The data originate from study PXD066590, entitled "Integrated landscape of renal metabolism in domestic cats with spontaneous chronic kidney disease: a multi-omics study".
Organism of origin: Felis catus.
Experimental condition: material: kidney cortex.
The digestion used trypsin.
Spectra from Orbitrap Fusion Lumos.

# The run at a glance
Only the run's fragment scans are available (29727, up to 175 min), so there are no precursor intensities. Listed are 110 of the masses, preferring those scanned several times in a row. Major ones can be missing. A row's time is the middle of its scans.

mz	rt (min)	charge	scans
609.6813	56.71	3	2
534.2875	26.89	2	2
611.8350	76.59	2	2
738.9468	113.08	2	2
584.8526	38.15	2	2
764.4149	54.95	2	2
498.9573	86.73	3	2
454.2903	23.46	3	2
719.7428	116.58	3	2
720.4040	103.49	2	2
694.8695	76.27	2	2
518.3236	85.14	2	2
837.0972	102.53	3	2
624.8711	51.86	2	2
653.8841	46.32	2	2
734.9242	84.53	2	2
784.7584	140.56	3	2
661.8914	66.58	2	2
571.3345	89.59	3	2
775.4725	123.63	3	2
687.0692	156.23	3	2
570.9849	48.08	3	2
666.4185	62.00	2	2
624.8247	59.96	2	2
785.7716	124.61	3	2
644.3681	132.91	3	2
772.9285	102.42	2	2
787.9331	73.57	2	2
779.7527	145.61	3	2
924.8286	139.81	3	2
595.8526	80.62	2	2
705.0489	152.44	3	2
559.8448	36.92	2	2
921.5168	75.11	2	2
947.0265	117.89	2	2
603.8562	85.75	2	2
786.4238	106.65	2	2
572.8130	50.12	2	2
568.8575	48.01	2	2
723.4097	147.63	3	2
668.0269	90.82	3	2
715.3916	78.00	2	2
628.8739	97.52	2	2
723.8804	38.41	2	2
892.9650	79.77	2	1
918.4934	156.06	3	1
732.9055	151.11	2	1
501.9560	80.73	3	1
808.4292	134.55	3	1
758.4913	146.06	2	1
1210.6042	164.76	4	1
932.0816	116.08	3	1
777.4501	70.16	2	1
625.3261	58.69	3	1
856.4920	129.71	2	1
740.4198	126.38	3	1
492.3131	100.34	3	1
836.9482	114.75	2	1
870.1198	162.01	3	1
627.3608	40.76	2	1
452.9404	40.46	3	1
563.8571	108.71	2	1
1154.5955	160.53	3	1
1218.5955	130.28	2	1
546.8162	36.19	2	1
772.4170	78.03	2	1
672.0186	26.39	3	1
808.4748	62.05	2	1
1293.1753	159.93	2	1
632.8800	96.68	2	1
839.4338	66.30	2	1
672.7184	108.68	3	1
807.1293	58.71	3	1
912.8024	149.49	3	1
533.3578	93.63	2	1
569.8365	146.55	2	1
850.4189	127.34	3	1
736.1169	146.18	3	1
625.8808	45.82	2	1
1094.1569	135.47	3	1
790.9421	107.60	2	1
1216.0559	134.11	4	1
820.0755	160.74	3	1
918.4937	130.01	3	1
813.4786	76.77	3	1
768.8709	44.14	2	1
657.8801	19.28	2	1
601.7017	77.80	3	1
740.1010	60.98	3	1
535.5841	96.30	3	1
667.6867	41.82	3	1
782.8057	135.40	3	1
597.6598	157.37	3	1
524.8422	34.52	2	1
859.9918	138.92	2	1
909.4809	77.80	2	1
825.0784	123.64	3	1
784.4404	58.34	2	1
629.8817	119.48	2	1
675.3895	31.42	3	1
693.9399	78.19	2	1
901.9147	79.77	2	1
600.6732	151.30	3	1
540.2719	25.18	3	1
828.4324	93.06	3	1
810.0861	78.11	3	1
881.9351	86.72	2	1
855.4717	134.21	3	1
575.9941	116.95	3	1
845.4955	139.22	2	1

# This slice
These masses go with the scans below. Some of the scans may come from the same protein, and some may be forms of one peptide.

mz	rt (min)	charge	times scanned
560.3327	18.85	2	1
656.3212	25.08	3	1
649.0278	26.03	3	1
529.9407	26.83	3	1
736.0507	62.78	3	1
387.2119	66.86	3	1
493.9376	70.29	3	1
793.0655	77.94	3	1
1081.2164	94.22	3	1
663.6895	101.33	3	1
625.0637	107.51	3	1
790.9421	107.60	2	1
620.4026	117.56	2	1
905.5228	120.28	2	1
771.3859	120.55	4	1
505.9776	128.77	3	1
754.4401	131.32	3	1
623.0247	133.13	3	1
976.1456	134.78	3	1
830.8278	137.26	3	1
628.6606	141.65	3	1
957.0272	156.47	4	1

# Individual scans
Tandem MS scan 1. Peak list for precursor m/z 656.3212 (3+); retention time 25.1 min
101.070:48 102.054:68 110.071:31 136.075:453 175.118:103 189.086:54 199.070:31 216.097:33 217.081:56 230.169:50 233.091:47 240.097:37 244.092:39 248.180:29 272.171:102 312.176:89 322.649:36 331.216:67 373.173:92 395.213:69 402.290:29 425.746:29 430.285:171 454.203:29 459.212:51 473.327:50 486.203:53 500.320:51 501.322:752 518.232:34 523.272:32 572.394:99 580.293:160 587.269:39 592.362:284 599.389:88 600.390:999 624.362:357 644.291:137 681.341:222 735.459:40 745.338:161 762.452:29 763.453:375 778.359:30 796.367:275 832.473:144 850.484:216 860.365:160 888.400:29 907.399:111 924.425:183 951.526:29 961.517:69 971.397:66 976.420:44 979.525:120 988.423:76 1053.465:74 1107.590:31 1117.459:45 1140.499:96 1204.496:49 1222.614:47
Peak identities: 175.12 -> y1 +R, 312.18 -> y2 +H, 459.21 -> y3 +M[+15.9949], 587.27 -> y4 +Q, 644.29 -> y5 +G, 322.65 -> y5(2+), 745.34 -> y6 +T, 373.17 -> y6(2+), 860.37 -> y7 +D, 988.42 -> y8 +Q, 1117.46 -> y9 +E, 1204.50 -> y10 +S, 331.22 -> b1 +[+229.1629]-T, 430.29 -> b2 +V, 501.32 -> b3 +A, 600.39 -> b4 +V, 763.45 -> b5 +Y, 850.48 -> b6 +S, 979.53 -> b7 +E, 1107.59 -> b8 +Q, 1222.61 -> b9 +D, 395.21 -> y3-CH4SO, 523.27 -> y4-CH4SO, 580.29 -> y5-CH4SO, 681.34 -> y6-CH4SO, 796.37 -> y7-CH4SO, 924.43 -> y8-CH4SO, 971.40 -> y8-NH3, 486.20 -> y8-NH3(2+), 1053.47 -> y9-CH4SO, 1140.50 -> y10-CH4SO, 832.47 -> b6-H2O, 961.52 -> b7-H2O, 888.40 -> b14-NH3(2+), 402.29 -> a2, 473.33 -> a3, 572.39 -> a4, 735.46 -> a5, 951.53 -> a7, 189.09 -> int. SE-CO, 199.07 -> int. SE-H2O, 216.10 -> int. QD-CO, 217.08 -> int. SE, 244.09 -> int. QD, 101.07 -> Q immonium, 102.05 -> E immonium, 110.07 -> H immonium, 136.08 -> Y immonium, 230.17 -> cleaved tag
Top candidate: [+229.1629]-TVAVYSEQDTGQM[+15.9949]HR - near certain, 99%

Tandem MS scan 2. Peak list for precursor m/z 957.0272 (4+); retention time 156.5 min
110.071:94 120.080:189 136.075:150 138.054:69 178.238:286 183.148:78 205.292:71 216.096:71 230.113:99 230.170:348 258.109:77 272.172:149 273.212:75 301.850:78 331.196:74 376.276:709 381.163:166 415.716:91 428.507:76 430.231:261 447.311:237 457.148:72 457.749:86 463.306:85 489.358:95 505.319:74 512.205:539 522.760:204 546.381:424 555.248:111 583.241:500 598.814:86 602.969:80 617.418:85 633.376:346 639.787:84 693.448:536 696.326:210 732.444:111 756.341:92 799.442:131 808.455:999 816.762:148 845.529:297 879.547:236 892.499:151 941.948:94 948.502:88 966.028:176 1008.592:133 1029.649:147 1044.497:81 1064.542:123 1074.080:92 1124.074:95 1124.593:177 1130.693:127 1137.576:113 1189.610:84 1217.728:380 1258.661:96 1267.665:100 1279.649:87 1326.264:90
Peak identities: 376.28 -> y1 +K[+229.1629], 489.36 -> y2 +L, 546.38 -> y3 +G, 693.45 -> y4 +F, 879.55 -> y6 +SV, 1008.59 -> y7 +E, 808.46 -> b11(2+), 892.50 -> b13(2+) +PA, 966.03 -> b14(2+) +F, 1074.08 -> b16(2+) +SE, 1124.59 -> b17(2+) +T, 1267.67 -> b20(2+) +QAS, 799.44 -> b11-H2O(2+), 230.11 -> int. ASA, 120.08 -> F immonium, 230.17 -> cleaved tag
Top candidate: [+229.1629]-GDDLQSQALTK[+229.1629]PAFSETQASALVESVFGLK[+229.1629] - very likely, 90%

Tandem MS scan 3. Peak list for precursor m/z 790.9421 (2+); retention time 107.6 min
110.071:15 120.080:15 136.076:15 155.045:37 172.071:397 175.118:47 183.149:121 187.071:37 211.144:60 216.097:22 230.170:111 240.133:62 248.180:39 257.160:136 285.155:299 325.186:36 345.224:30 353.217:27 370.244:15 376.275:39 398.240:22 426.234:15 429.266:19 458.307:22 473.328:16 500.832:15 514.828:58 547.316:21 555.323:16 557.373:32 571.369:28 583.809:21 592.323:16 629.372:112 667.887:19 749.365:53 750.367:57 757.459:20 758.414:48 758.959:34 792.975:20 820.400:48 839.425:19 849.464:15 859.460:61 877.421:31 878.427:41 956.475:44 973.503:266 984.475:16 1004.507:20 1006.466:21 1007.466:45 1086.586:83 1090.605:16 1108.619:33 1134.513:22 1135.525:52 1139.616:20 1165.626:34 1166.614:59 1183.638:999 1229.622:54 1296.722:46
Peak identities: 175.12 -> y1 +R, 345.22 -> y3 +GI, 458.31 -> y4 +I, 629.37 -> y6 +GN, 758.41 -> y7 +E, 859.46 -> y8 +T, 973.50 -> y9 +N, 1086.59 -> y10 +I, 1183.64 -> y11 +P, 592.32 -> y11(2+), 1296.72 -> y12 +L, 172.07 -> b2 +GN, 285.16 -> b3 +I, 398.24 -> b4 +L, 555.32 -> y5-NH3, 956.48 -> y9-NH3, 1165.63 -> y11-H2O, 1166.61 -> y11-NH3, 583.81 -> y11-NH3(2+), 155.05 -> b2-NH3, 257.16 -> a3, 370.24 -> a4, 183.15 -> int. LP-CO, 187.07 -> int. EG, 211.14 -> int. LP, 216.10 -> int. NT, 325.19 -> int. PIN, 426.23 -> int. PINT
Top candidate: GNILPINTEGNIGIR - near certain, 99%

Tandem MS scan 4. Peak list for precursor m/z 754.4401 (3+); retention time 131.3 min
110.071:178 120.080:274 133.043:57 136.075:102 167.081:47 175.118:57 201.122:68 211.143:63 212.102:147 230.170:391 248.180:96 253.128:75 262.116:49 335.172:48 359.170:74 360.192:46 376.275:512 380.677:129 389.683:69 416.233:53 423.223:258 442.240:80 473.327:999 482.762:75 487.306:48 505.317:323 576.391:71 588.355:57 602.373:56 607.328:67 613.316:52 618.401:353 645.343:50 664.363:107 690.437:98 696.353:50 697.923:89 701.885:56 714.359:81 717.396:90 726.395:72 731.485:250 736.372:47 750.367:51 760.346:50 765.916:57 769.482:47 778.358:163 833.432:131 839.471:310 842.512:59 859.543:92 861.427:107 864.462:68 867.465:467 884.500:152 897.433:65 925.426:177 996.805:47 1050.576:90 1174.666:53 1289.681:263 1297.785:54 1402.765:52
Peak identities: 376.28 -> y1 +K[+229.1629], 505.32 -> y2 +E, 618.40 -> y3 +L, 731.49 -> y4 +L, 859.54 -> y5 +Q, 1297.79 -> y9, 697.92 -> y10(2+) +P, 442.24 -> b4, 867.47 -> b9, 482.76 -> b10(2+) +P, 1174.67 -> b12 +PL, 1289.68 -> b13 +D, 645.34 -> b13(2+), 1402.77 -> b14 +L, 701.89 -> b14(2+), 765.92 -> b15(2+) +Q, 487.31 -> y2-H2O, 842.51 -> y5-NH3, 736.37 -> b8-H2O, 201.12 -> a2, 839.47 -> a9, 423.22 -> int. PPLD, 664.36 -> int. PPLDLQ, 230.17 -> cleaved tag
Top candidate: VEGRPGASLPPLDLQLLEK[+229.1629] - near certain, 99%

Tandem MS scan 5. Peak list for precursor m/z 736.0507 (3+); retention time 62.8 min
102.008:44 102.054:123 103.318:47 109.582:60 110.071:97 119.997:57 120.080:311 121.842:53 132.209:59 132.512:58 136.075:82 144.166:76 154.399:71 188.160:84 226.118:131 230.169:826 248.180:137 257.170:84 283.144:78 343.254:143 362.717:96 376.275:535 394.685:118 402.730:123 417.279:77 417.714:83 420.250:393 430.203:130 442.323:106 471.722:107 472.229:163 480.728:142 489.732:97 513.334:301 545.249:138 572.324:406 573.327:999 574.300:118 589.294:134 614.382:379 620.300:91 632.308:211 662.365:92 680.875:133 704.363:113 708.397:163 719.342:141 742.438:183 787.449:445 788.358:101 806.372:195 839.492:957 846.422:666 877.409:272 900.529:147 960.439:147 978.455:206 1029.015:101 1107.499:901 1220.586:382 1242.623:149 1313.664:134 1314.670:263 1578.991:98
Peak identities: 376.28 -> y1 +K[+229.1629], 513.33 -> y2 +H, 257.17 -> y2(2+), 614.38 -> y3 +T, 742.44 -> y4 +Q, 839.49 -> y5 +P, 420.25 -> y5(2+), 632.31 -> b4, 719.34 -> b5 +S, 806.37 -> b6 +S, 877.41 -> b7 +A, 978.46 -> b8 +T, 1107.50 -> b9 +E, 1220.59 -> b10 +L, 362.72 -> y4-H2O(2+), 788.36 -> b6-H2O, 960.44 -> b8-H2O, 226.12 -> int. PQ, 102.05 -> E immonium, 110.07 -> H immonium, 120.08 -> F immonium, 230.17 -> cleaved tag
Top candidate: [+229.1629]-TEGDSSATELFPQTHK[+229.1629] - near certain, 99%

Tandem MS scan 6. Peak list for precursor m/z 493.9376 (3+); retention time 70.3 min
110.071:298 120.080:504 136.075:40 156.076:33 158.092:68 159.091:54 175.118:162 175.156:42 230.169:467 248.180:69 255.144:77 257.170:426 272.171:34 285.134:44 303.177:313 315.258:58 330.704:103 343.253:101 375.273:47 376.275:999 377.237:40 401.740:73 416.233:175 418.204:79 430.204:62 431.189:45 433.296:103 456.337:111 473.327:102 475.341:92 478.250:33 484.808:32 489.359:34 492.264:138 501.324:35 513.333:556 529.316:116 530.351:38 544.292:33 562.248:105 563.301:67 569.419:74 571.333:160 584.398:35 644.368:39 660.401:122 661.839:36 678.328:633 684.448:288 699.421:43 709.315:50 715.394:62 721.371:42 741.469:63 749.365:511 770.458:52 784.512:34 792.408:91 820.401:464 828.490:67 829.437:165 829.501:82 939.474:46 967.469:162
Peak identities: 376.28 -> y1 +K[+229.1629], 513.33 -> y2 +H, 257.17 -> y2(2+), 660.40 -> y3 +F, 330.70 -> y3(2+), 401.74 -> y5(2+) +AA, 377.24 -> b1 +[+229.1629]-F, 492.26 -> b2 +D, 563.30 -> b3 +A, 678.33 -> b4 +D, 749.37 -> b5 +A, 820.40 -> b6 +A, 967.47 -> b7 +F, 721.37 -> a5, 792.41 -> a6, 939.47 -> a7, 285.13 -> int. FH, 110.07 -> H immonium, 120.08 -> F immonium, 230.17 -> cleaved tag
Top candidate: [+229.1629]-FDADAAFHK[+229.1629] - near certain, 99%

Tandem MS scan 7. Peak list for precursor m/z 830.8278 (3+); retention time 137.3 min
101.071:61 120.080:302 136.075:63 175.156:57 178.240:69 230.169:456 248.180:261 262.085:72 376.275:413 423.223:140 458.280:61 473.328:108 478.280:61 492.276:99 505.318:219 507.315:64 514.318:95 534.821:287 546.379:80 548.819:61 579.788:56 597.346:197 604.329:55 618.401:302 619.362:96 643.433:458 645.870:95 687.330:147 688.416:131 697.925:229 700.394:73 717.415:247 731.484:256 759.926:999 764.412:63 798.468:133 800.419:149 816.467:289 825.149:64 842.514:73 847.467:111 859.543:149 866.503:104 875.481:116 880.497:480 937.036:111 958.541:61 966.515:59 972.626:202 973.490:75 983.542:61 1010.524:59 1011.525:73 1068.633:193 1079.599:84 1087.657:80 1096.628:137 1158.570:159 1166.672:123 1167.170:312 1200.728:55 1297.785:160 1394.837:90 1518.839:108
Against scan 4, this peptide measures about 229.16 Da heavier. The peaks in common include that scan's y1, y2, y3, y4, y5, y9 and y10(2+). Moved by the same mass, divided by the ion's charge: that scan's b9 to 1096.63, b10(2+) to 597.35, b13 to 1518.84, b13(2+) to 759.93, b14(2+) to 816.47.
Peak identities: 376.28 -> y1 +K[+229.1629], 505.32 -> y2 +E, 618.40 -> y3 +L, 731.48 -> y4 +L, 859.54 -> y5 +Q, 972.63 -> y6 +L, 1087.66 -> y7 +D, 1200.73 -> y8 +L, 1297.79 -> y9 +P, 1394.84 -> y10 +P, 697.93 -> y10(2+), 458.28 -> b2 +[+229.1629]-VE, 983.54 -> b8, 492.28 -> b8(2+), 1096.63 -> b9 +L, 548.82 -> b9(2+), 597.35 -> b10(2+) +P, 645.87 -> b11(2+) +P, 1518.84 -> b13 +LD, 759.93 -> b13(2+), 816.47 -> b14(2+) +L, 880.50 -> b15(2+) +Q, 937.04 -> b16(2+) +L, 842.51 -> y5-NH3, 966.52 -> b8-NH3, 1079.60 -> b9-NH3, 1068.63 -> a9, 825.15 -> p-NH3(3+), 423.22 -> int. PPLD, 101.07 -> Q immonium, 230.17 -> cleaved tag
Top candidate: [+229.1629]-VEGRPGASLPPLDLQLLEK[+229.1629] - near certain, 99%
Looks chimeric with: [+229.1629]-NIGWGTDQGIGGFGEEPGIK[+229.1629]/3 at m/z 830.77, with 514.32 -> b3, 546.38 -> y3, 643.43 -> y4, 700.39 -> b4, 958.54 -> y7, 973.49 -> b7, 1158.57 -> b9

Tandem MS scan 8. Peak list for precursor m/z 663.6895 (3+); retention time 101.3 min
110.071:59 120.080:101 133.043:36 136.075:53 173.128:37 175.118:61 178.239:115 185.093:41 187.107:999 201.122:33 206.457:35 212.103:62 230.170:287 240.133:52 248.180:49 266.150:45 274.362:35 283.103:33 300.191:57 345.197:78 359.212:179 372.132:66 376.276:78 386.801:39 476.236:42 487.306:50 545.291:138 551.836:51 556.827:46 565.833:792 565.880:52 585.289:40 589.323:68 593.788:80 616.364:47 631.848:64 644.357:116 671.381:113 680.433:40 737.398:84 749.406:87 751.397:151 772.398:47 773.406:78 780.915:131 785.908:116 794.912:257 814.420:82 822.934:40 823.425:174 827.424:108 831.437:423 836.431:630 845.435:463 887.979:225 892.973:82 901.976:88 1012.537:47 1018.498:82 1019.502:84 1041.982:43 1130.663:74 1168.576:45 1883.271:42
Peak identities: 187.11 -> y2 +PA, 300.19 -> y3 +L, 359.21 -> b1 +[+229.1629]-E, 545.29 -> b2 +W, 644.36 -> b3 +V, 773.41 -> b4 +E, 1130.66 -> b5 +K[+229.1629], 565.83 -> b5(2+), 671.38 -> b7(2+) +PN, 751.40 -> b8(2+) +C[+57.0215], 794.91 -> b9(2+) +S, 845.44 -> b10(2+) +T, 901.98 -> b11(2+) +L, 556.83 -> b5-H2O(2+), 785.91 -> b9-H2O(2+), 836.43 -> b10-H2O(2+), 892.97 -> b11-H2O(2+), 616.36 -> a3, 212.10 -> int. PN, 372.13 -> int. PNC[+57.0215], 487.31 -> int. EK[+229.1629], 133.04 -> C(cam) immonium, 230.17 -> cleaved tag
Top candidate: [+229.1629]-EWVEK[+229.1629]PNC[+57.0215]STLPA - near certain, 99%

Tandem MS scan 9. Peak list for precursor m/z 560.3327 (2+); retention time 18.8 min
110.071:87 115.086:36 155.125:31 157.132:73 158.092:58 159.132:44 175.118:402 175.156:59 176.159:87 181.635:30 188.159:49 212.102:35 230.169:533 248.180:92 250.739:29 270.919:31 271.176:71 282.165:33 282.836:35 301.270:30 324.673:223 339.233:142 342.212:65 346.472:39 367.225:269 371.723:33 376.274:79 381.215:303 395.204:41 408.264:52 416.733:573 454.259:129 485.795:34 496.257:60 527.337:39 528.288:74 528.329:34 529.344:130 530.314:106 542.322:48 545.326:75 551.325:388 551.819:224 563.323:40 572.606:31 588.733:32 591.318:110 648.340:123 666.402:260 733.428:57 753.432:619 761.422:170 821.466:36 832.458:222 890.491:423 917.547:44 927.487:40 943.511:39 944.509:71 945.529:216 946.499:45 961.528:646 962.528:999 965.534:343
Peak identities: 175.12 -> y1 +R, 529.34 -> y5, 666.40 -> y6 +H, 753.43 -> y7 +S, 367.23 -> b1 +[+229.1629]-H, 454.26 -> b2 +S, 591.32 -> b3 +H, 648.34 -> b4 +G, 324.67 -> b4(2+), 761.42 -> b5 +L, 381.22 -> b5(2+), 832.46 -> b6 +A, 416.73 -> b6(2+), 158.09 -> y1-NH3, 271.18 -> y2-NH3, 342.21 -> y3-NH3, 339.23 -> a1, 563.32 -> a3, 733.43 -> a5, 551.33 -> p-H2O(2+), 551.82 -> p-NH3(2+), 395.20 -> int. SHGL, 110.07 -> H immonium, 230.17 -> cleaved tag
Top candidate: [+229.1629]-HSHGLALR - near certain, 99%

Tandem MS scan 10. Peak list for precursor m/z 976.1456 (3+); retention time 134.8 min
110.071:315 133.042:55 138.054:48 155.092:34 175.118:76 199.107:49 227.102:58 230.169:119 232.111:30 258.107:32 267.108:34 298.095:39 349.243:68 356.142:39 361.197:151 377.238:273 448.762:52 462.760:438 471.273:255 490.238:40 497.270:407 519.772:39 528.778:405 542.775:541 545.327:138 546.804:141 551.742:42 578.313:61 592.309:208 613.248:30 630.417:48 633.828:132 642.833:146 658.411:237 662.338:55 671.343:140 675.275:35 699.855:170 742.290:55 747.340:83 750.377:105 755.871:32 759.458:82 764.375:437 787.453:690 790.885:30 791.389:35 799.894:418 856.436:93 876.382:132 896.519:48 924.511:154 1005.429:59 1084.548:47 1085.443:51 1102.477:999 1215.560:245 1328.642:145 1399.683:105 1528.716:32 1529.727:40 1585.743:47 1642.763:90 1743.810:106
Peak identities: 175.12 -> y1 +R, 361.20 -> y2 +W, 490.24 -> y3 +E, 747.34 -> y5 +QE, 876.38 -> y6 +E, 1005.43 -> y7 +E, 1102.48 -> y8 +P, 551.74 -> y8(2+), 1215.56 -> y9 +L, 1328.64 -> y10 +L, 1399.68 -> y11 +A, 1528.72 -> y12 +E, 1585.74 -> y13 +G, 1642.76 -> y14 +G, 1743.81 -> y15 +T, 377.24 -> b1 +[+229.1629]-F, 545.33 -> b3 +PA, 658.41 -> b4 +L, 787.45 -> b5 +E, 924.51 -> b6 +H, 462.76 -> b6(2+), 1084.55 -> b7 +C[+57.0215], 542.78 -> b7(2+), 592.31 -> b8(2+) +V, 642.83 -> b9(2+) +T, 671.34 -> b10(2+) +G, 699.86 -> b11(2+) +G, 764.38 -> b12(2+) +E, 799.89 -> b13(2+) +A, 856.44 -> b14(2+) +L, 1085.44 -> y8-NH3, 633.83 -> b9-H2O(2+), 662.34 -> b10-H2O(2+), 790.89 -> b13-H2O(2+), 349.24 -> a1, 630.42 -> a4, 759.46 -> a5, 896.52 -> a6, 199.11 -> int. PE-CO, 227.10 -> int. PE, 258.11 -> int. EQ, 267.11 -> int. EH, 298.10 -> int. HC[+57.0215], 356.14 -> int. PEE, 613.25 -> int. PEEQE, 742.29 -> int. PEEQEE, 110.07 -> H immonium, 133.04 -> C(cam) immonium, 230.17 -> cleaved tag, 791.39 -> b13-H2O(2+)+i, 1529.73 -> y12+i
Top candidate: [+229.1629]-FPALEHC[+57.0215]VTGGEALLPEEQEEWR - near certain, 99%

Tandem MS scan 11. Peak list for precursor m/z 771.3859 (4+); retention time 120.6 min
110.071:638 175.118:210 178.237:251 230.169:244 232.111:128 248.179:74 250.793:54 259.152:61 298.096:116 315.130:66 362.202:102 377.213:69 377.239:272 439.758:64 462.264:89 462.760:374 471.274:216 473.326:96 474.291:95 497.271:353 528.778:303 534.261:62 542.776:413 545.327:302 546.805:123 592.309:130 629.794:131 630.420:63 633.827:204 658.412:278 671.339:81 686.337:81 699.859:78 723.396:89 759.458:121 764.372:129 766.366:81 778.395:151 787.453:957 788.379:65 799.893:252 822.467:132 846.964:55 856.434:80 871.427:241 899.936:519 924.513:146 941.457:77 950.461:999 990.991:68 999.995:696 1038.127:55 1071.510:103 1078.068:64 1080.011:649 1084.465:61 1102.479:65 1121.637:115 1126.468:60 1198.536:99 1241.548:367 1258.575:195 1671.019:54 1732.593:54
Relative to scan 10, this peptide measures about 156.10 Da heavier. Recurring here: scan 10's b7(2+), b8(2+), b10(2+), b11(2+), b12(2+), b13(2+), b14(2+) and y1. Shifted by that mass, divided by the ion's charge: that scan's y8 to 1258.58 (y9 here), y8(2+) to 629.79 (y9(2+) here).
Peak identities: 175.12 -> y1 +R, 259.15 -> y3(2+) +WR, 1258.58 -> y9, 629.79 -> y9(2+), 686.34 -> y10(2+) +L, 778.40 -> y12(2+) +AL, 871.43 -> y14(2+) +GE, 899.94 -> y15(2+) +G, 950.46 -> y16(2+) +T, 1000.00 -> y17(2+) +V, 1080.01 -> y18(2+) +C[+57.0215], 377.24 -> b1 +[+229.1629]-F, 474.29 -> b2 +P, 545.33 -> b3 +A, 658.41 -> b4 +L, 787.45 -> b5 +E, 924.51 -> b6 +H, 462.76 -> b6(2+), 542.78 -> b7(2+) +C[+57.0215], 592.31 -> b8(2+) +V, 671.34 -> b10(2+) +TG, 699.86 -> b11(2+) +G, 764.37 -> b12(2+) +E, 799.89 -> b13(2+) +A, 856.43 -> b14(2+) +L, 1241.55 -> y9-NH3, 941.46 -> y16-H2O(2+), 990.99 -> y17-H2O(2+), 633.83 -> b9-H2O(2+), 630.42 -> a4, 759.46 -> a5, 298.10 -> int. HC[+57.0215], 315.13 -> int. GGEA, 110.07 -> H immonium, 230.17 -> cleaved tag
Top candidate: [+229.1629]-FPALEHC[+57.0215]VTGGEALLPEEQEEWRR - near certain, 99%

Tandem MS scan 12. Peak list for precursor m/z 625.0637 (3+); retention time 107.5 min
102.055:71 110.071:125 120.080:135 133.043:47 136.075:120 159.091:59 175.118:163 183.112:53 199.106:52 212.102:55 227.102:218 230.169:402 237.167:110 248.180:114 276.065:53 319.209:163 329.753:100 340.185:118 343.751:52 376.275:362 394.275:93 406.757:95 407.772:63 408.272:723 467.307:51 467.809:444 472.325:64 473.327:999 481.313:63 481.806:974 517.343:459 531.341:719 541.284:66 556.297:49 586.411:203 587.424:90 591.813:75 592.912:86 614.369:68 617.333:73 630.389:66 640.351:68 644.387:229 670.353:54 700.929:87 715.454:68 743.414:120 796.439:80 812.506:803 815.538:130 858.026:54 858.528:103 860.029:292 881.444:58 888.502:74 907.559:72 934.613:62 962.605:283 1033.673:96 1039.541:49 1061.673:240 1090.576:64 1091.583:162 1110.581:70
Peak identities: 376.28 -> y1 +K[+229.1629], 473.33 -> y2 +P, 237.17 -> y2(2+), 586.41 -> y3 +L, 715.45 -> y4 +E, 812.51 -> y5 +P, 406.76 -> y5(2+), 587.42 -> b1 +[+229.1629]-K[+229.1629], 343.75 -> b2(2+) +V, 815.54 -> b3 +E, 408.27 -> b3(2+), 962.61 -> b4 +F, 481.81 -> b4(2+), 1061.67 -> b5 +V, 531.34 -> b5(2+), 644.39 -> b7(2+) +PE, 700.93 -> b8(2+) +L, 934.61 -> a4, 1033.67 -> a5, 199.11 -> int. PE-CO, 227.10 -> int. PE, 340.19 -> int. PEL, 102.06 -> E immonium, 120.08 -> F immonium, 230.17 -> cleaved tag
Top candidate: [+229.1629]-K[+229.1629]VEFVPELPK[+229.1629] - near certain, 99%

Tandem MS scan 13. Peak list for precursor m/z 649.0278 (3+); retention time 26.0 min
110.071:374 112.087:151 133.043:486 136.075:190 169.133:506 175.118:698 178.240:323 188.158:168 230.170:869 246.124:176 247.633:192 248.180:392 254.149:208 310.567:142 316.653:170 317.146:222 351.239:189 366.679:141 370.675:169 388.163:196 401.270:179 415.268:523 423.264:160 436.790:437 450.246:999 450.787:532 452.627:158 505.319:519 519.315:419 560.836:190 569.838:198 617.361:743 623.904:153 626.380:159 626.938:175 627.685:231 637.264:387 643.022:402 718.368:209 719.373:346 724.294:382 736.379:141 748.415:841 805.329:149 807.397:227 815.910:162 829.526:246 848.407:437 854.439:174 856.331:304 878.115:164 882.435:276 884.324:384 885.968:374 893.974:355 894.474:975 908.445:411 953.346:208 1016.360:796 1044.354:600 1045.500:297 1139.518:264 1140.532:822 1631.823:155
Peak identities: 175.12 -> y1 +R, 450.25 -> y3 +FQ, 807.40 -> y6 +LED, 908.45 -> y7 +T, 1045.50 -> y8 +H, 351.24 -> b2(2+) +[+229.1629]-K[+229.1629]N, 829.53 -> b3 +Q, 415.27 -> b3(2+), 450.79 -> b4(2+) +A, 519.32 -> b5(2+) +H, 569.84 -> b6(2+) +T, 626.38 -> b7(2+) +L, 748.42 -> b9(2+) +ED, 560.84 -> b6-H2O(2+), 643.02 -> p-H2O(3+), 110.07 -> H immonium, 112.09 -> R-NH3 immonium, 230.17 -> cleaved tag
Top candidate: [+229.1629]-K[+229.1629]NQAHTLEDFQR - near certain, 99%

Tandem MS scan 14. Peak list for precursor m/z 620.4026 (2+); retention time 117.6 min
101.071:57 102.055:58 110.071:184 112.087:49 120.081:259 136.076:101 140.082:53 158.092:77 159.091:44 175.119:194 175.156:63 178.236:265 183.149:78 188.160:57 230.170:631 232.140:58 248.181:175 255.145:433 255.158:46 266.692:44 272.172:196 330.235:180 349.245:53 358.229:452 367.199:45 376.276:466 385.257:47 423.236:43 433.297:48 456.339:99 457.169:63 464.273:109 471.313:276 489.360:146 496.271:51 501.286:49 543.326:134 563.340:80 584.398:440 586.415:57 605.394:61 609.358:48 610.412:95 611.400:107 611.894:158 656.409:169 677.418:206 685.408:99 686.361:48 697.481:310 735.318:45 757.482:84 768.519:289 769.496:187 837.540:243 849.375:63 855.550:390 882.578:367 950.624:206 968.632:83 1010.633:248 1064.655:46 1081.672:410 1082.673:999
Peak identities: 175.12 -> y1 +R, 272.17 -> y2 +P, 385.26 -> y3 +L, 543.33 -> y5 +AS, 656.41 -> y6 +L, 769.50 -> y7 +L, 882.58 -> y8 +L, 358.23 -> b1 +[+229.1629]-Q, 471.31 -> b2 +L, 584.40 -> b3 +L, 697.48 -> b4 +L, 768.52 -> b5 +A, 855.55 -> b6 +S, 968.63 -> b7 +L, 158.09 -> y1-NH3, 255.15 -> y2-NH3, 837.54 -> b6-H2O, 950.62 -> b7-H2O, 330.24 -> a1, 611.40 -> p-H2O(2+), 611.89 -> p-NH3(2+), 101.07 -> Q immonium, 112.09 -> R-NH3 immonium, 230.17 -> cleaved tag
Top candidate: [+229.1629]-QLLLASLPR - near certain, 99%

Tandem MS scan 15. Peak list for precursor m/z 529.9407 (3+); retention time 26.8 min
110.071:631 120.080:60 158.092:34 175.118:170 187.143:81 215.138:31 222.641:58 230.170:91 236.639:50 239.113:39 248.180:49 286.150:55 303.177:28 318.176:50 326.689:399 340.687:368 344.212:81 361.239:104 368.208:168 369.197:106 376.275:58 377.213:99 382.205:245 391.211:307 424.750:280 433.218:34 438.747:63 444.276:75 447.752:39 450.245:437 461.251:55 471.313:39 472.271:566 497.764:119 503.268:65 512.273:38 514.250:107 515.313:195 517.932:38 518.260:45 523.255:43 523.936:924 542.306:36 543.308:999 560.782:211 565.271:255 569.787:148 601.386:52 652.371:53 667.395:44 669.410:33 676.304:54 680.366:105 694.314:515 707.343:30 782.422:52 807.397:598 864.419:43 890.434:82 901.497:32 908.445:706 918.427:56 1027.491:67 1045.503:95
Against scan 13, the neutral mass is about 357.26 Da lighter. Recurring here: scan 13's y1, y3, y6, y7 and y8. Moved by the same mass, divided by the ion's charge: scan 13's b3 to 472.27 (b2 here), b5(2+) to 340.69 (b4(2+) here), b6(2+) to 391.21 (b5(2+) here), b7(2+) to 447.75 (b6(2+) here), b9(2+) to 569.79 (b8(2+) here).
Peak identities: 175.12 -> y1 +R, 303.18 -> y2 +Q, 450.25 -> y3 +F, 565.27 -> y4 +D, 694.31 -> y5 +E, 807.40 -> y6 +L, 908.45 -> y7 +T, 1045.50 -> y8 +H, 523.26 -> y8(2+), 344.21 -> b1 +[+229.1629]-N, 472.27 -> b2 +Q, 543.31 -> b3 +A, 680.37 -> b4 +H, 340.69 -> b4(2+), 391.21 -> b5(2+) +T, 447.75 -> b6(2+) +L, 512.27 -> b7(2+) +E, 569.79 -> b8(2+) +D, 707.34 -> b10(2+) +FQ, 158.09 -> y1-NH3, 286.15 -> y2-NH3, 433.22 -> y3-NH3, 676.30 -> y5-H2O, 890.43 -> y7-H2O, 1027.49 -> y8-H2O, 514.25 -> y8-H2O(2+), 382.21 -> b5-H2O(2+), 438.75 -> b6-H2O(2+), 503.27 -> b7-H2O(2+), 560.78 -> b8-H2O(2+), 444.28 -> a2, 515.31 -> a3, 652.37 -> a4, 523.94 -> p-H2O(3+), 187.14 -> int. TL-CO, 215.14 -> int. TL, 239.11 -> int. HT, 110.07 -> H immonium, 120.08 -> F immonium, 230.17 -> cleaved tag
Top candidate: [+229.1629]-NQAHTLEDFQR - near certain, 99%

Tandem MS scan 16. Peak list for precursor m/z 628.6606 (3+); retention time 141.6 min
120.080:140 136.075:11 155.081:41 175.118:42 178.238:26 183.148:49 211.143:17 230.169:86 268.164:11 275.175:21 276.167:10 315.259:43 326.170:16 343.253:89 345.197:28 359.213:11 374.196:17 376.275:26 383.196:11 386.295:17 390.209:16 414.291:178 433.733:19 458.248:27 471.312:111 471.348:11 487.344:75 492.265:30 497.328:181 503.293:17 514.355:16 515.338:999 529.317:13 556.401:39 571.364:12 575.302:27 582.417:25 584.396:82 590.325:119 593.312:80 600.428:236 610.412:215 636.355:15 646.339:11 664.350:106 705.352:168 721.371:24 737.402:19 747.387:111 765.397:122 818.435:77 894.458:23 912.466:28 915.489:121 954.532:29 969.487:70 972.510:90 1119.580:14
Peak identities: 175.12 -> y1 +R, 276.17 -> y2 +T, 390.21 -> y3 +N, 503.29 -> y4 +L, 590.33 -> y5 +S, 705.35 -> y6 +D, 818.44 -> y7 +L, 915.49 -> y8 +P, 458.25 -> y8(2+), 972.51 -> y9 +G, 1119.58 -> y10 +F, 646.34 -> y12(2+) +AT, 345.20 -> b1 +[+229.1629]-D, 492.27 -> b2 +F, 593.31 -> b3 +T, 664.35 -> b4 +A, 765.40 -> b5 +T, 912.47 -> b6 +F, 969.49 -> b7 +G, 575.30 -> b3-H2O, 747.39 -> b5-H2O, 894.46 -> b6-H2O, 636.36 -> a4, 737.40 -> a5, 268.16 -> int. GPL, 326.17 -> int. PLD, 120.08 -> F immonium, 230.17 -> cleaved tag
Top candidate: [+229.1629]-DFTATFGPLDSLNTR - near certain, 99%

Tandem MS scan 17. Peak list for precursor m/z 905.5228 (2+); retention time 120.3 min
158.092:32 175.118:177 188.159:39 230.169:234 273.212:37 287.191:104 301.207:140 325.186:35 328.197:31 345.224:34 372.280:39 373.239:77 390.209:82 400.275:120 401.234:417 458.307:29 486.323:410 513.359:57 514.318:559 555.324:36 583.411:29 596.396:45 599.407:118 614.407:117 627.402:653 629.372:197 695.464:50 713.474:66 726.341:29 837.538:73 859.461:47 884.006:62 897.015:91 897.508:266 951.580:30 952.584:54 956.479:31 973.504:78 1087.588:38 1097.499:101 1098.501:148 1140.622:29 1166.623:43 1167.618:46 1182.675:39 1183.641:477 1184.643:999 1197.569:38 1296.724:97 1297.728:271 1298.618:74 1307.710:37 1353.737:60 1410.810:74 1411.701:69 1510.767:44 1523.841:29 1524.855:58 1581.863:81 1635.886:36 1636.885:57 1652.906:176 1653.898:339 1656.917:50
Relative to scan 3, this peptide measures about 229.16 Da heavier. Shared peaks include scan 3's y1, y3, y4, y6, y8, y9, y11 and y12. Shifted by that mass: that scan's b2 to 401.23, b3 to 514.32, b4 to 627.40.
Peak identities: 175.12 -> y1 +R, 345.22 -> y3 +GI, 458.31 -> y4 +I, 629.37 -> y6 +GN, 859.46 -> y8 +TE, 973.50 -> y9 +N, 1183.64 -> y11 +PI, 1296.72 -> y12 +L, 1523.84 -> y14 +NI, 287.19 -> b1 +[+229.1629]-G, 401.23 -> b2 +N, 514.32 -> b3 +I, 627.40 -> b4 +L, 837.54 -> b6 +PI, 951.58 -> b7 +N, 158.09 -> y1-NH3, 328.20 -> y3-NH3, 555.32 -> y5-NH3, 956.48 -> y9-NH3, 1166.62 -> y11-NH3, 373.24 -> a2, 486.32 -> a3, 599.41 -> a4, 897.02 -> p-NH3(2+), 325.19 -> int. PIN, 230.17 -> cleaved tag, 1167.62 -> y11-NH3+i
Top candidate: [+229.1629]-GNILPINTEGNIGIR - near certain, 99%

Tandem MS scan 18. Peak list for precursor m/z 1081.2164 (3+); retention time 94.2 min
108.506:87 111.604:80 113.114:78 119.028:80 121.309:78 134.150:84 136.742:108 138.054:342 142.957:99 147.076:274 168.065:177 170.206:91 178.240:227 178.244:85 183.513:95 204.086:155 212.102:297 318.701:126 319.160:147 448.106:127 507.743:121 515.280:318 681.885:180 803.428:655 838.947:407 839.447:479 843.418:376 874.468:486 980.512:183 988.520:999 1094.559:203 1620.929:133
Peak identities: 147.08 -> y1 +Q, 319.16 -> y3 +TA, 515.28 -> y5 +PV, 843.42 -> y9, 681.89 -> b12(2+), 803.43 -> b14(2+) +QD, 838.95 -> b15(2+) +A, 874.47 -> b16(2+) +A, 988.52 -> b18(2+) +LD, 1094.56 -> b20(2+) +PD, 212.10 -> int. PN, 839.45 -> b15(2+)+i
Top candidate: [+229.1629]-ALRPGQPGSTPAQDAALDPDPNPGSSPVTAQ - very likely, 90%

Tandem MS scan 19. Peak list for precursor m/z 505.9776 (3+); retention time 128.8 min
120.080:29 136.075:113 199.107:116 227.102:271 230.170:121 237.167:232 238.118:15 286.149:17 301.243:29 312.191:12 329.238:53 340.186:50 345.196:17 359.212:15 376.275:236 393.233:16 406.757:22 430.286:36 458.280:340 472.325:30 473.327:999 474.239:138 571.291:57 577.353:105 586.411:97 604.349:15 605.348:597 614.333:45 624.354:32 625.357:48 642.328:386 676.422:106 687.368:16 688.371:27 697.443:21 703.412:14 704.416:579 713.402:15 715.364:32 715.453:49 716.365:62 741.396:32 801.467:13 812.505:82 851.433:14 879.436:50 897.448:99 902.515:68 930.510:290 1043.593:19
Relative to scan 12, this peptide measures about 357.26 Da lighter. Recurring here: that scan's y1, y2, y2(2+), y3, y4, y5 and y5(2+). Moved by the same mass: that scan's b3 to 458.28 (b2 here), b4 to 605.35 (b3 here), b5 to 704.42 (b4 here).
Peak identities: 376.28 -> y1 +K[+229.1629], 473.33 -> y2 +P, 237.17 -> y2(2+), 586.41 -> y3 +L, 715.45 -> y4 +E, 812.51 -> y5 +P, 406.76 -> y5(2+), 329.24 -> b1 +[+229.1629]-V, 458.28 -> b2 +E, 605.35 -> b3 +F, 704.42 -> b4 +V, 801.47 -> b5 +P, 930.51 -> b6 +E, 1043.59 -> b7 +L, 697.44 -> y4-H2O, 301.24 -> a1, 430.29 -> a2, 577.35 -> a3, 676.42 -> a4, 902.52 -> a6, 199.11 -> int. PE-CO, 227.10 -> int. PE, 340.19 -> int. PEL, 120.08 -> F immonium, 230.17 -> cleaved tag
Top candidate: [+229.1629]-VEFVPELPK[+229.1629] - near certain, 99%

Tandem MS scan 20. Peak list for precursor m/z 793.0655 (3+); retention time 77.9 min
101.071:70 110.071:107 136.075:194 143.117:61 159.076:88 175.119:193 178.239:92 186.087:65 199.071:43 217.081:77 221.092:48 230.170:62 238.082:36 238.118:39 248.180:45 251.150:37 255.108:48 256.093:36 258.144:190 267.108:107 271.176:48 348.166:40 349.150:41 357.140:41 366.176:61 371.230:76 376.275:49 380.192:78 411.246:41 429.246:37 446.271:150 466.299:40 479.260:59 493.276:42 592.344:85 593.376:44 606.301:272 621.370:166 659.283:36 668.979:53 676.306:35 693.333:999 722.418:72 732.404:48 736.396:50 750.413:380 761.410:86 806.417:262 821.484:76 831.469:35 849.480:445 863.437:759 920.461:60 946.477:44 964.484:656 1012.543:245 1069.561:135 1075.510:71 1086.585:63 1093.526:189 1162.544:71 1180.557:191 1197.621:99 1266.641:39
Peak identities: 175.12 -> y1 +R, 446.27 -> y4 +GTL, 606.30 -> y5 +C[+57.0215], 693.33 -> y6 +S, 806.42 -> y7 +I, 863.44 -> y8 +G, 964.48 -> y9 +T, 1093.53 -> y10 +E, 1180.56 -> y11 +S, 159.08 -> b2 +TG, 258.14 -> b3 +V, 371.23 -> b4 +L, 621.37 -> b6 +LH, 750.41 -> b7 +E, 849.48 -> b8 +V, 1012.54 -> b9 +Y, 1069.56 -> b10 +G, 1197.62 -> b11 +Q, 271.18 -> y2-NH3, 429.25 -> y4-NH3, 676.31 -> y6-NH3, 946.48 -> y9-H2O, 1075.51 -> y10-H2O, 1162.54 -> y11-H2O, 466.30 -> b5-H2O, 732.40 -> b7-H2O, 831.47 -> b8-H2O, 1266.64 -> b12-H2O, 593.38 -> a6, 722.42 -> a7, 821.48 -> a8, 186.09 -> int. GQ, 199.07 -> int. SE-H2O, 217.08 -> int. SE, 221.09 -> int. YG, 251.15 -> int. LH, 267.11 -> int. HE, 348.17 -> int. HEV-H2O, 349.15 -> int. YGQ, 366.18 -> int. HEV, 380.19 -> int. LHE, 479.26 -> int. LHEV, 493.28 -> int. LLHE, 101.07 -> Q immonium, 110.07 -> H immonium, 136.08 -> Y immonium
Top candidate: TGVLLHEVYGQSETGISC[+57.0215]GTLR - near certain, 99%

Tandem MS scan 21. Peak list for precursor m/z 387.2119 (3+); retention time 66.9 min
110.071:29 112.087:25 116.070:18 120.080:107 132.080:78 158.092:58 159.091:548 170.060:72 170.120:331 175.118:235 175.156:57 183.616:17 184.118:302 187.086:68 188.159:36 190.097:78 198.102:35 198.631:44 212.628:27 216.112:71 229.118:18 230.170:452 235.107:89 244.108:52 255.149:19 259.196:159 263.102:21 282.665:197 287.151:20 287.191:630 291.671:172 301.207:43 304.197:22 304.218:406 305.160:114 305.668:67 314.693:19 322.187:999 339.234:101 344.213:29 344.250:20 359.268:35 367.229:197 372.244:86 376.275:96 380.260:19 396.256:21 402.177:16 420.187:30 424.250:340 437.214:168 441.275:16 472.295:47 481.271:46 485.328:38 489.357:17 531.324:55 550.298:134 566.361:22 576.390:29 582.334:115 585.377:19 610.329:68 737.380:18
Peak identities: 175.12 -> y1 +R, 322.19 -> y2 +F, 437.21 -> y3 +D, 550.30 -> y4 +L, 367.23 -> b1 +[+229.1629]-H, 184.12 -> b1(2+), 424.25 -> b2 +G, 212.63 -> b2(2+), 610.33 -> b3 +W, 305.67 -> b3(2+), 158.09 -> y1-NH3, 305.16 -> y2-NH3, 420.19 -> y3-NH3, 339.23 -> a1, 396.26 -> a2, 582.33 -> a3, 216.11 -> int. GW-CO, 229.12 -> int. LD, 235.11 -> int. DF-CO, 244.11 -> int. GW, 263.10 -> int. DF, 110.07 -> H immonium, 112.09 -> R-NH3 immonium, 120.08 -> F immonium, 159.09 -> W immonium, 230.17 -> cleaved tag
Top candidate: [+229.1629]-HGWLDFR - very likely, 95%

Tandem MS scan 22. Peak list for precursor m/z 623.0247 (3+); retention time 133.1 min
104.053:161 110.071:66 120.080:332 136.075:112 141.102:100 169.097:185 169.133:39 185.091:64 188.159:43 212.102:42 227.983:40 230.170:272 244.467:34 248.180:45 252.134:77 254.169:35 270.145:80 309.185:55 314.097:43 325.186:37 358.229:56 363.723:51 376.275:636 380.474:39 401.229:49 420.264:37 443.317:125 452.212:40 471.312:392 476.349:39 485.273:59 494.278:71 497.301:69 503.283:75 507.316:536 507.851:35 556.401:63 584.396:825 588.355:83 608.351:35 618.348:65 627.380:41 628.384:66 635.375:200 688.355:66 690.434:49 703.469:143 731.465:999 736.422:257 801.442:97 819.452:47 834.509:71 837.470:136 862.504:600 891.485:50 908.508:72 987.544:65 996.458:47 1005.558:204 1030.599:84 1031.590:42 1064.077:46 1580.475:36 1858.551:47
Peak identities: 376.28 -> y1 +K[+229.1629], 507.32 -> y2 +M, 635.38 -> y3 +Q, 736.42 -> y4 +T, 837.47 -> y5 +T, 908.51 -> y6 +A, 1005.56 -> y7 +P, 503.28 -> y7(2+), 358.23 -> b2 +[+229.1629]-AG, 471.31 -> b3 +I, 584.40 -> b4 +I, 731.47 -> b5 +F, 862.50 -> b6 +M, 1030.60 -> b8 +PA, 618.35 -> y3-NH3, 819.45 -> y5-H2O, 891.49 -> y6-NH3, 987.54 -> y7-H2O, 494.28 -> y7-H2O(2+), 443.32 -> a3, 556.40 -> a4, 703.47 -> a5, 834.51 -> a6, 141.10 -> int. PA-CO, 169.10 -> int. PA, 252.13 -> int. PAT-H2O, 270.15 -> int. PAT, 104.05 -> M immonium, 120.08 -> F immonium, 230.17 -> cleaved tag
Top candidate: [+229.1629]-AGIIFMPATTQMK[+229.1629] - near certain, 99%

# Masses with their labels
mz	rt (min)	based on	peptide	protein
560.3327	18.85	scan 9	[+229.1629]-HSHGLALR	ACSM1
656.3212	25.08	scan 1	[+229.1629]-TVAVYSEQDTGQM[+15.9949]HR	pyruvate carboxylase (A0ABI8ASF2)
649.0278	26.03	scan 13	[+229.1629]-K[+229.1629]NQAHTLEDFQR	HSD17B10
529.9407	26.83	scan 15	[+229.1629]-NQAHTLEDFQR	HSD17B10
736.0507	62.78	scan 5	[+229.1629]-TEGDSSATELFPQTHK[+229.1629]	ANK2
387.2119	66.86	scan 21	[+229.1629]-HGWLDFR	ACSM1
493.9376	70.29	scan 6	[+229.1629]-FDADAAFHK[+229.1629]	ANK2
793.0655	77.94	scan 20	TGVLLHEVYGQSETGISC[+57.0215]GTLR	ACSM1
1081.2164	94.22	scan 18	[+229.1629]-ALRPGQPGSTPAQDAALDPDPNPGSSPVTAQ	HSD11B2
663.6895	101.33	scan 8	[+229.1629]-EWVEK[+229.1629]PNC[+57.0215]STLPA	NUDT13
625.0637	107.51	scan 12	[+229.1629]-K[+229.1629]VEFVPELPK[+229.1629]	ACSM1
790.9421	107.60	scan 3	GNILPINTEGNIGIR	ACSM1
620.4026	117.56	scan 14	[+229.1629]-QLLLASLPR	HSD11B2
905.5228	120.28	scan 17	[+229.1629]-GNILPINTEGNIGIR	ACSM1
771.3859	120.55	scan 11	[+229.1629]-FPALEHC[+57.0215]VTGGEALLPEEQEEWRR	ACSM1
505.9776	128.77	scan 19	[+229.1629]-VEFVPELPK[+229.1629]	ACSM1
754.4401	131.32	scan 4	VEGRPGASLPPLDLQLLEK[+229.1629]	pyruvate carboxylase (A0ABI8ASF2)
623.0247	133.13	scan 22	[+229.1629]-AGIIFMPATTQMK[+229.1629]	ACSM1
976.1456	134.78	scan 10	[+229.1629]-FPALEHC[+57.0215]VTGGEALLPEEQEEWR	ACSM1
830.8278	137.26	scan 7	[+229.1629]-VEGRPGASLPPLDLQLLEK[+229.1629]	pyruvate carboxylase (A0ABI8ASF2)
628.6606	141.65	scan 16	[+229.1629]-DFTATFGPLDSLNTR	pyruvate carboxylase (A0ABI8ASF2)
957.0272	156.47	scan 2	[+229.1629]-GDDLQSQALTK[+229.1629]PAFSETQASALVESVFGLK[+229.1629]	HYKK

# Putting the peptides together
- Scans 1, 4, 7 and 16: 3 peptides of pyruvate carboxylase (PC, A0ABI8ASF2). These scans cover residues 128-142, 1039-1057 and 1087-1101 of its 1243 residues.
- Scans 3, 9, 10, 11, 12, 17, 19, 20, 21 and 22: 9 peptides of medium-chain acyl-CoA ligase (ACSM1, A0ABI7Z394). These scans cover residues 134-146, 194-200, 238-245, 334-357, 359-380, 405-419 and 549-558 of its 577 residues.
- Scans 5 and 6: 2 peptides of Ankyrin 2 (ANK2, A0ABI7Y0V4). These scans cover residues 3755-3770 and 3885-3893 of its 4159 residues.
- Scans 13 and 15: 2 peptides of Ketoreductase domain-containing protein (HSD17B10, A0ABI7W894). These scans cover residues 105-116 of its 261 residues.
- Scans 14 and 18: 2 peptides of 11-beta-hydroxysteroid dehydrogenase type 2 (HSD11B2, A0ABI7W842). These scans cover residues 281-289 and 375-405 of its 405 residues.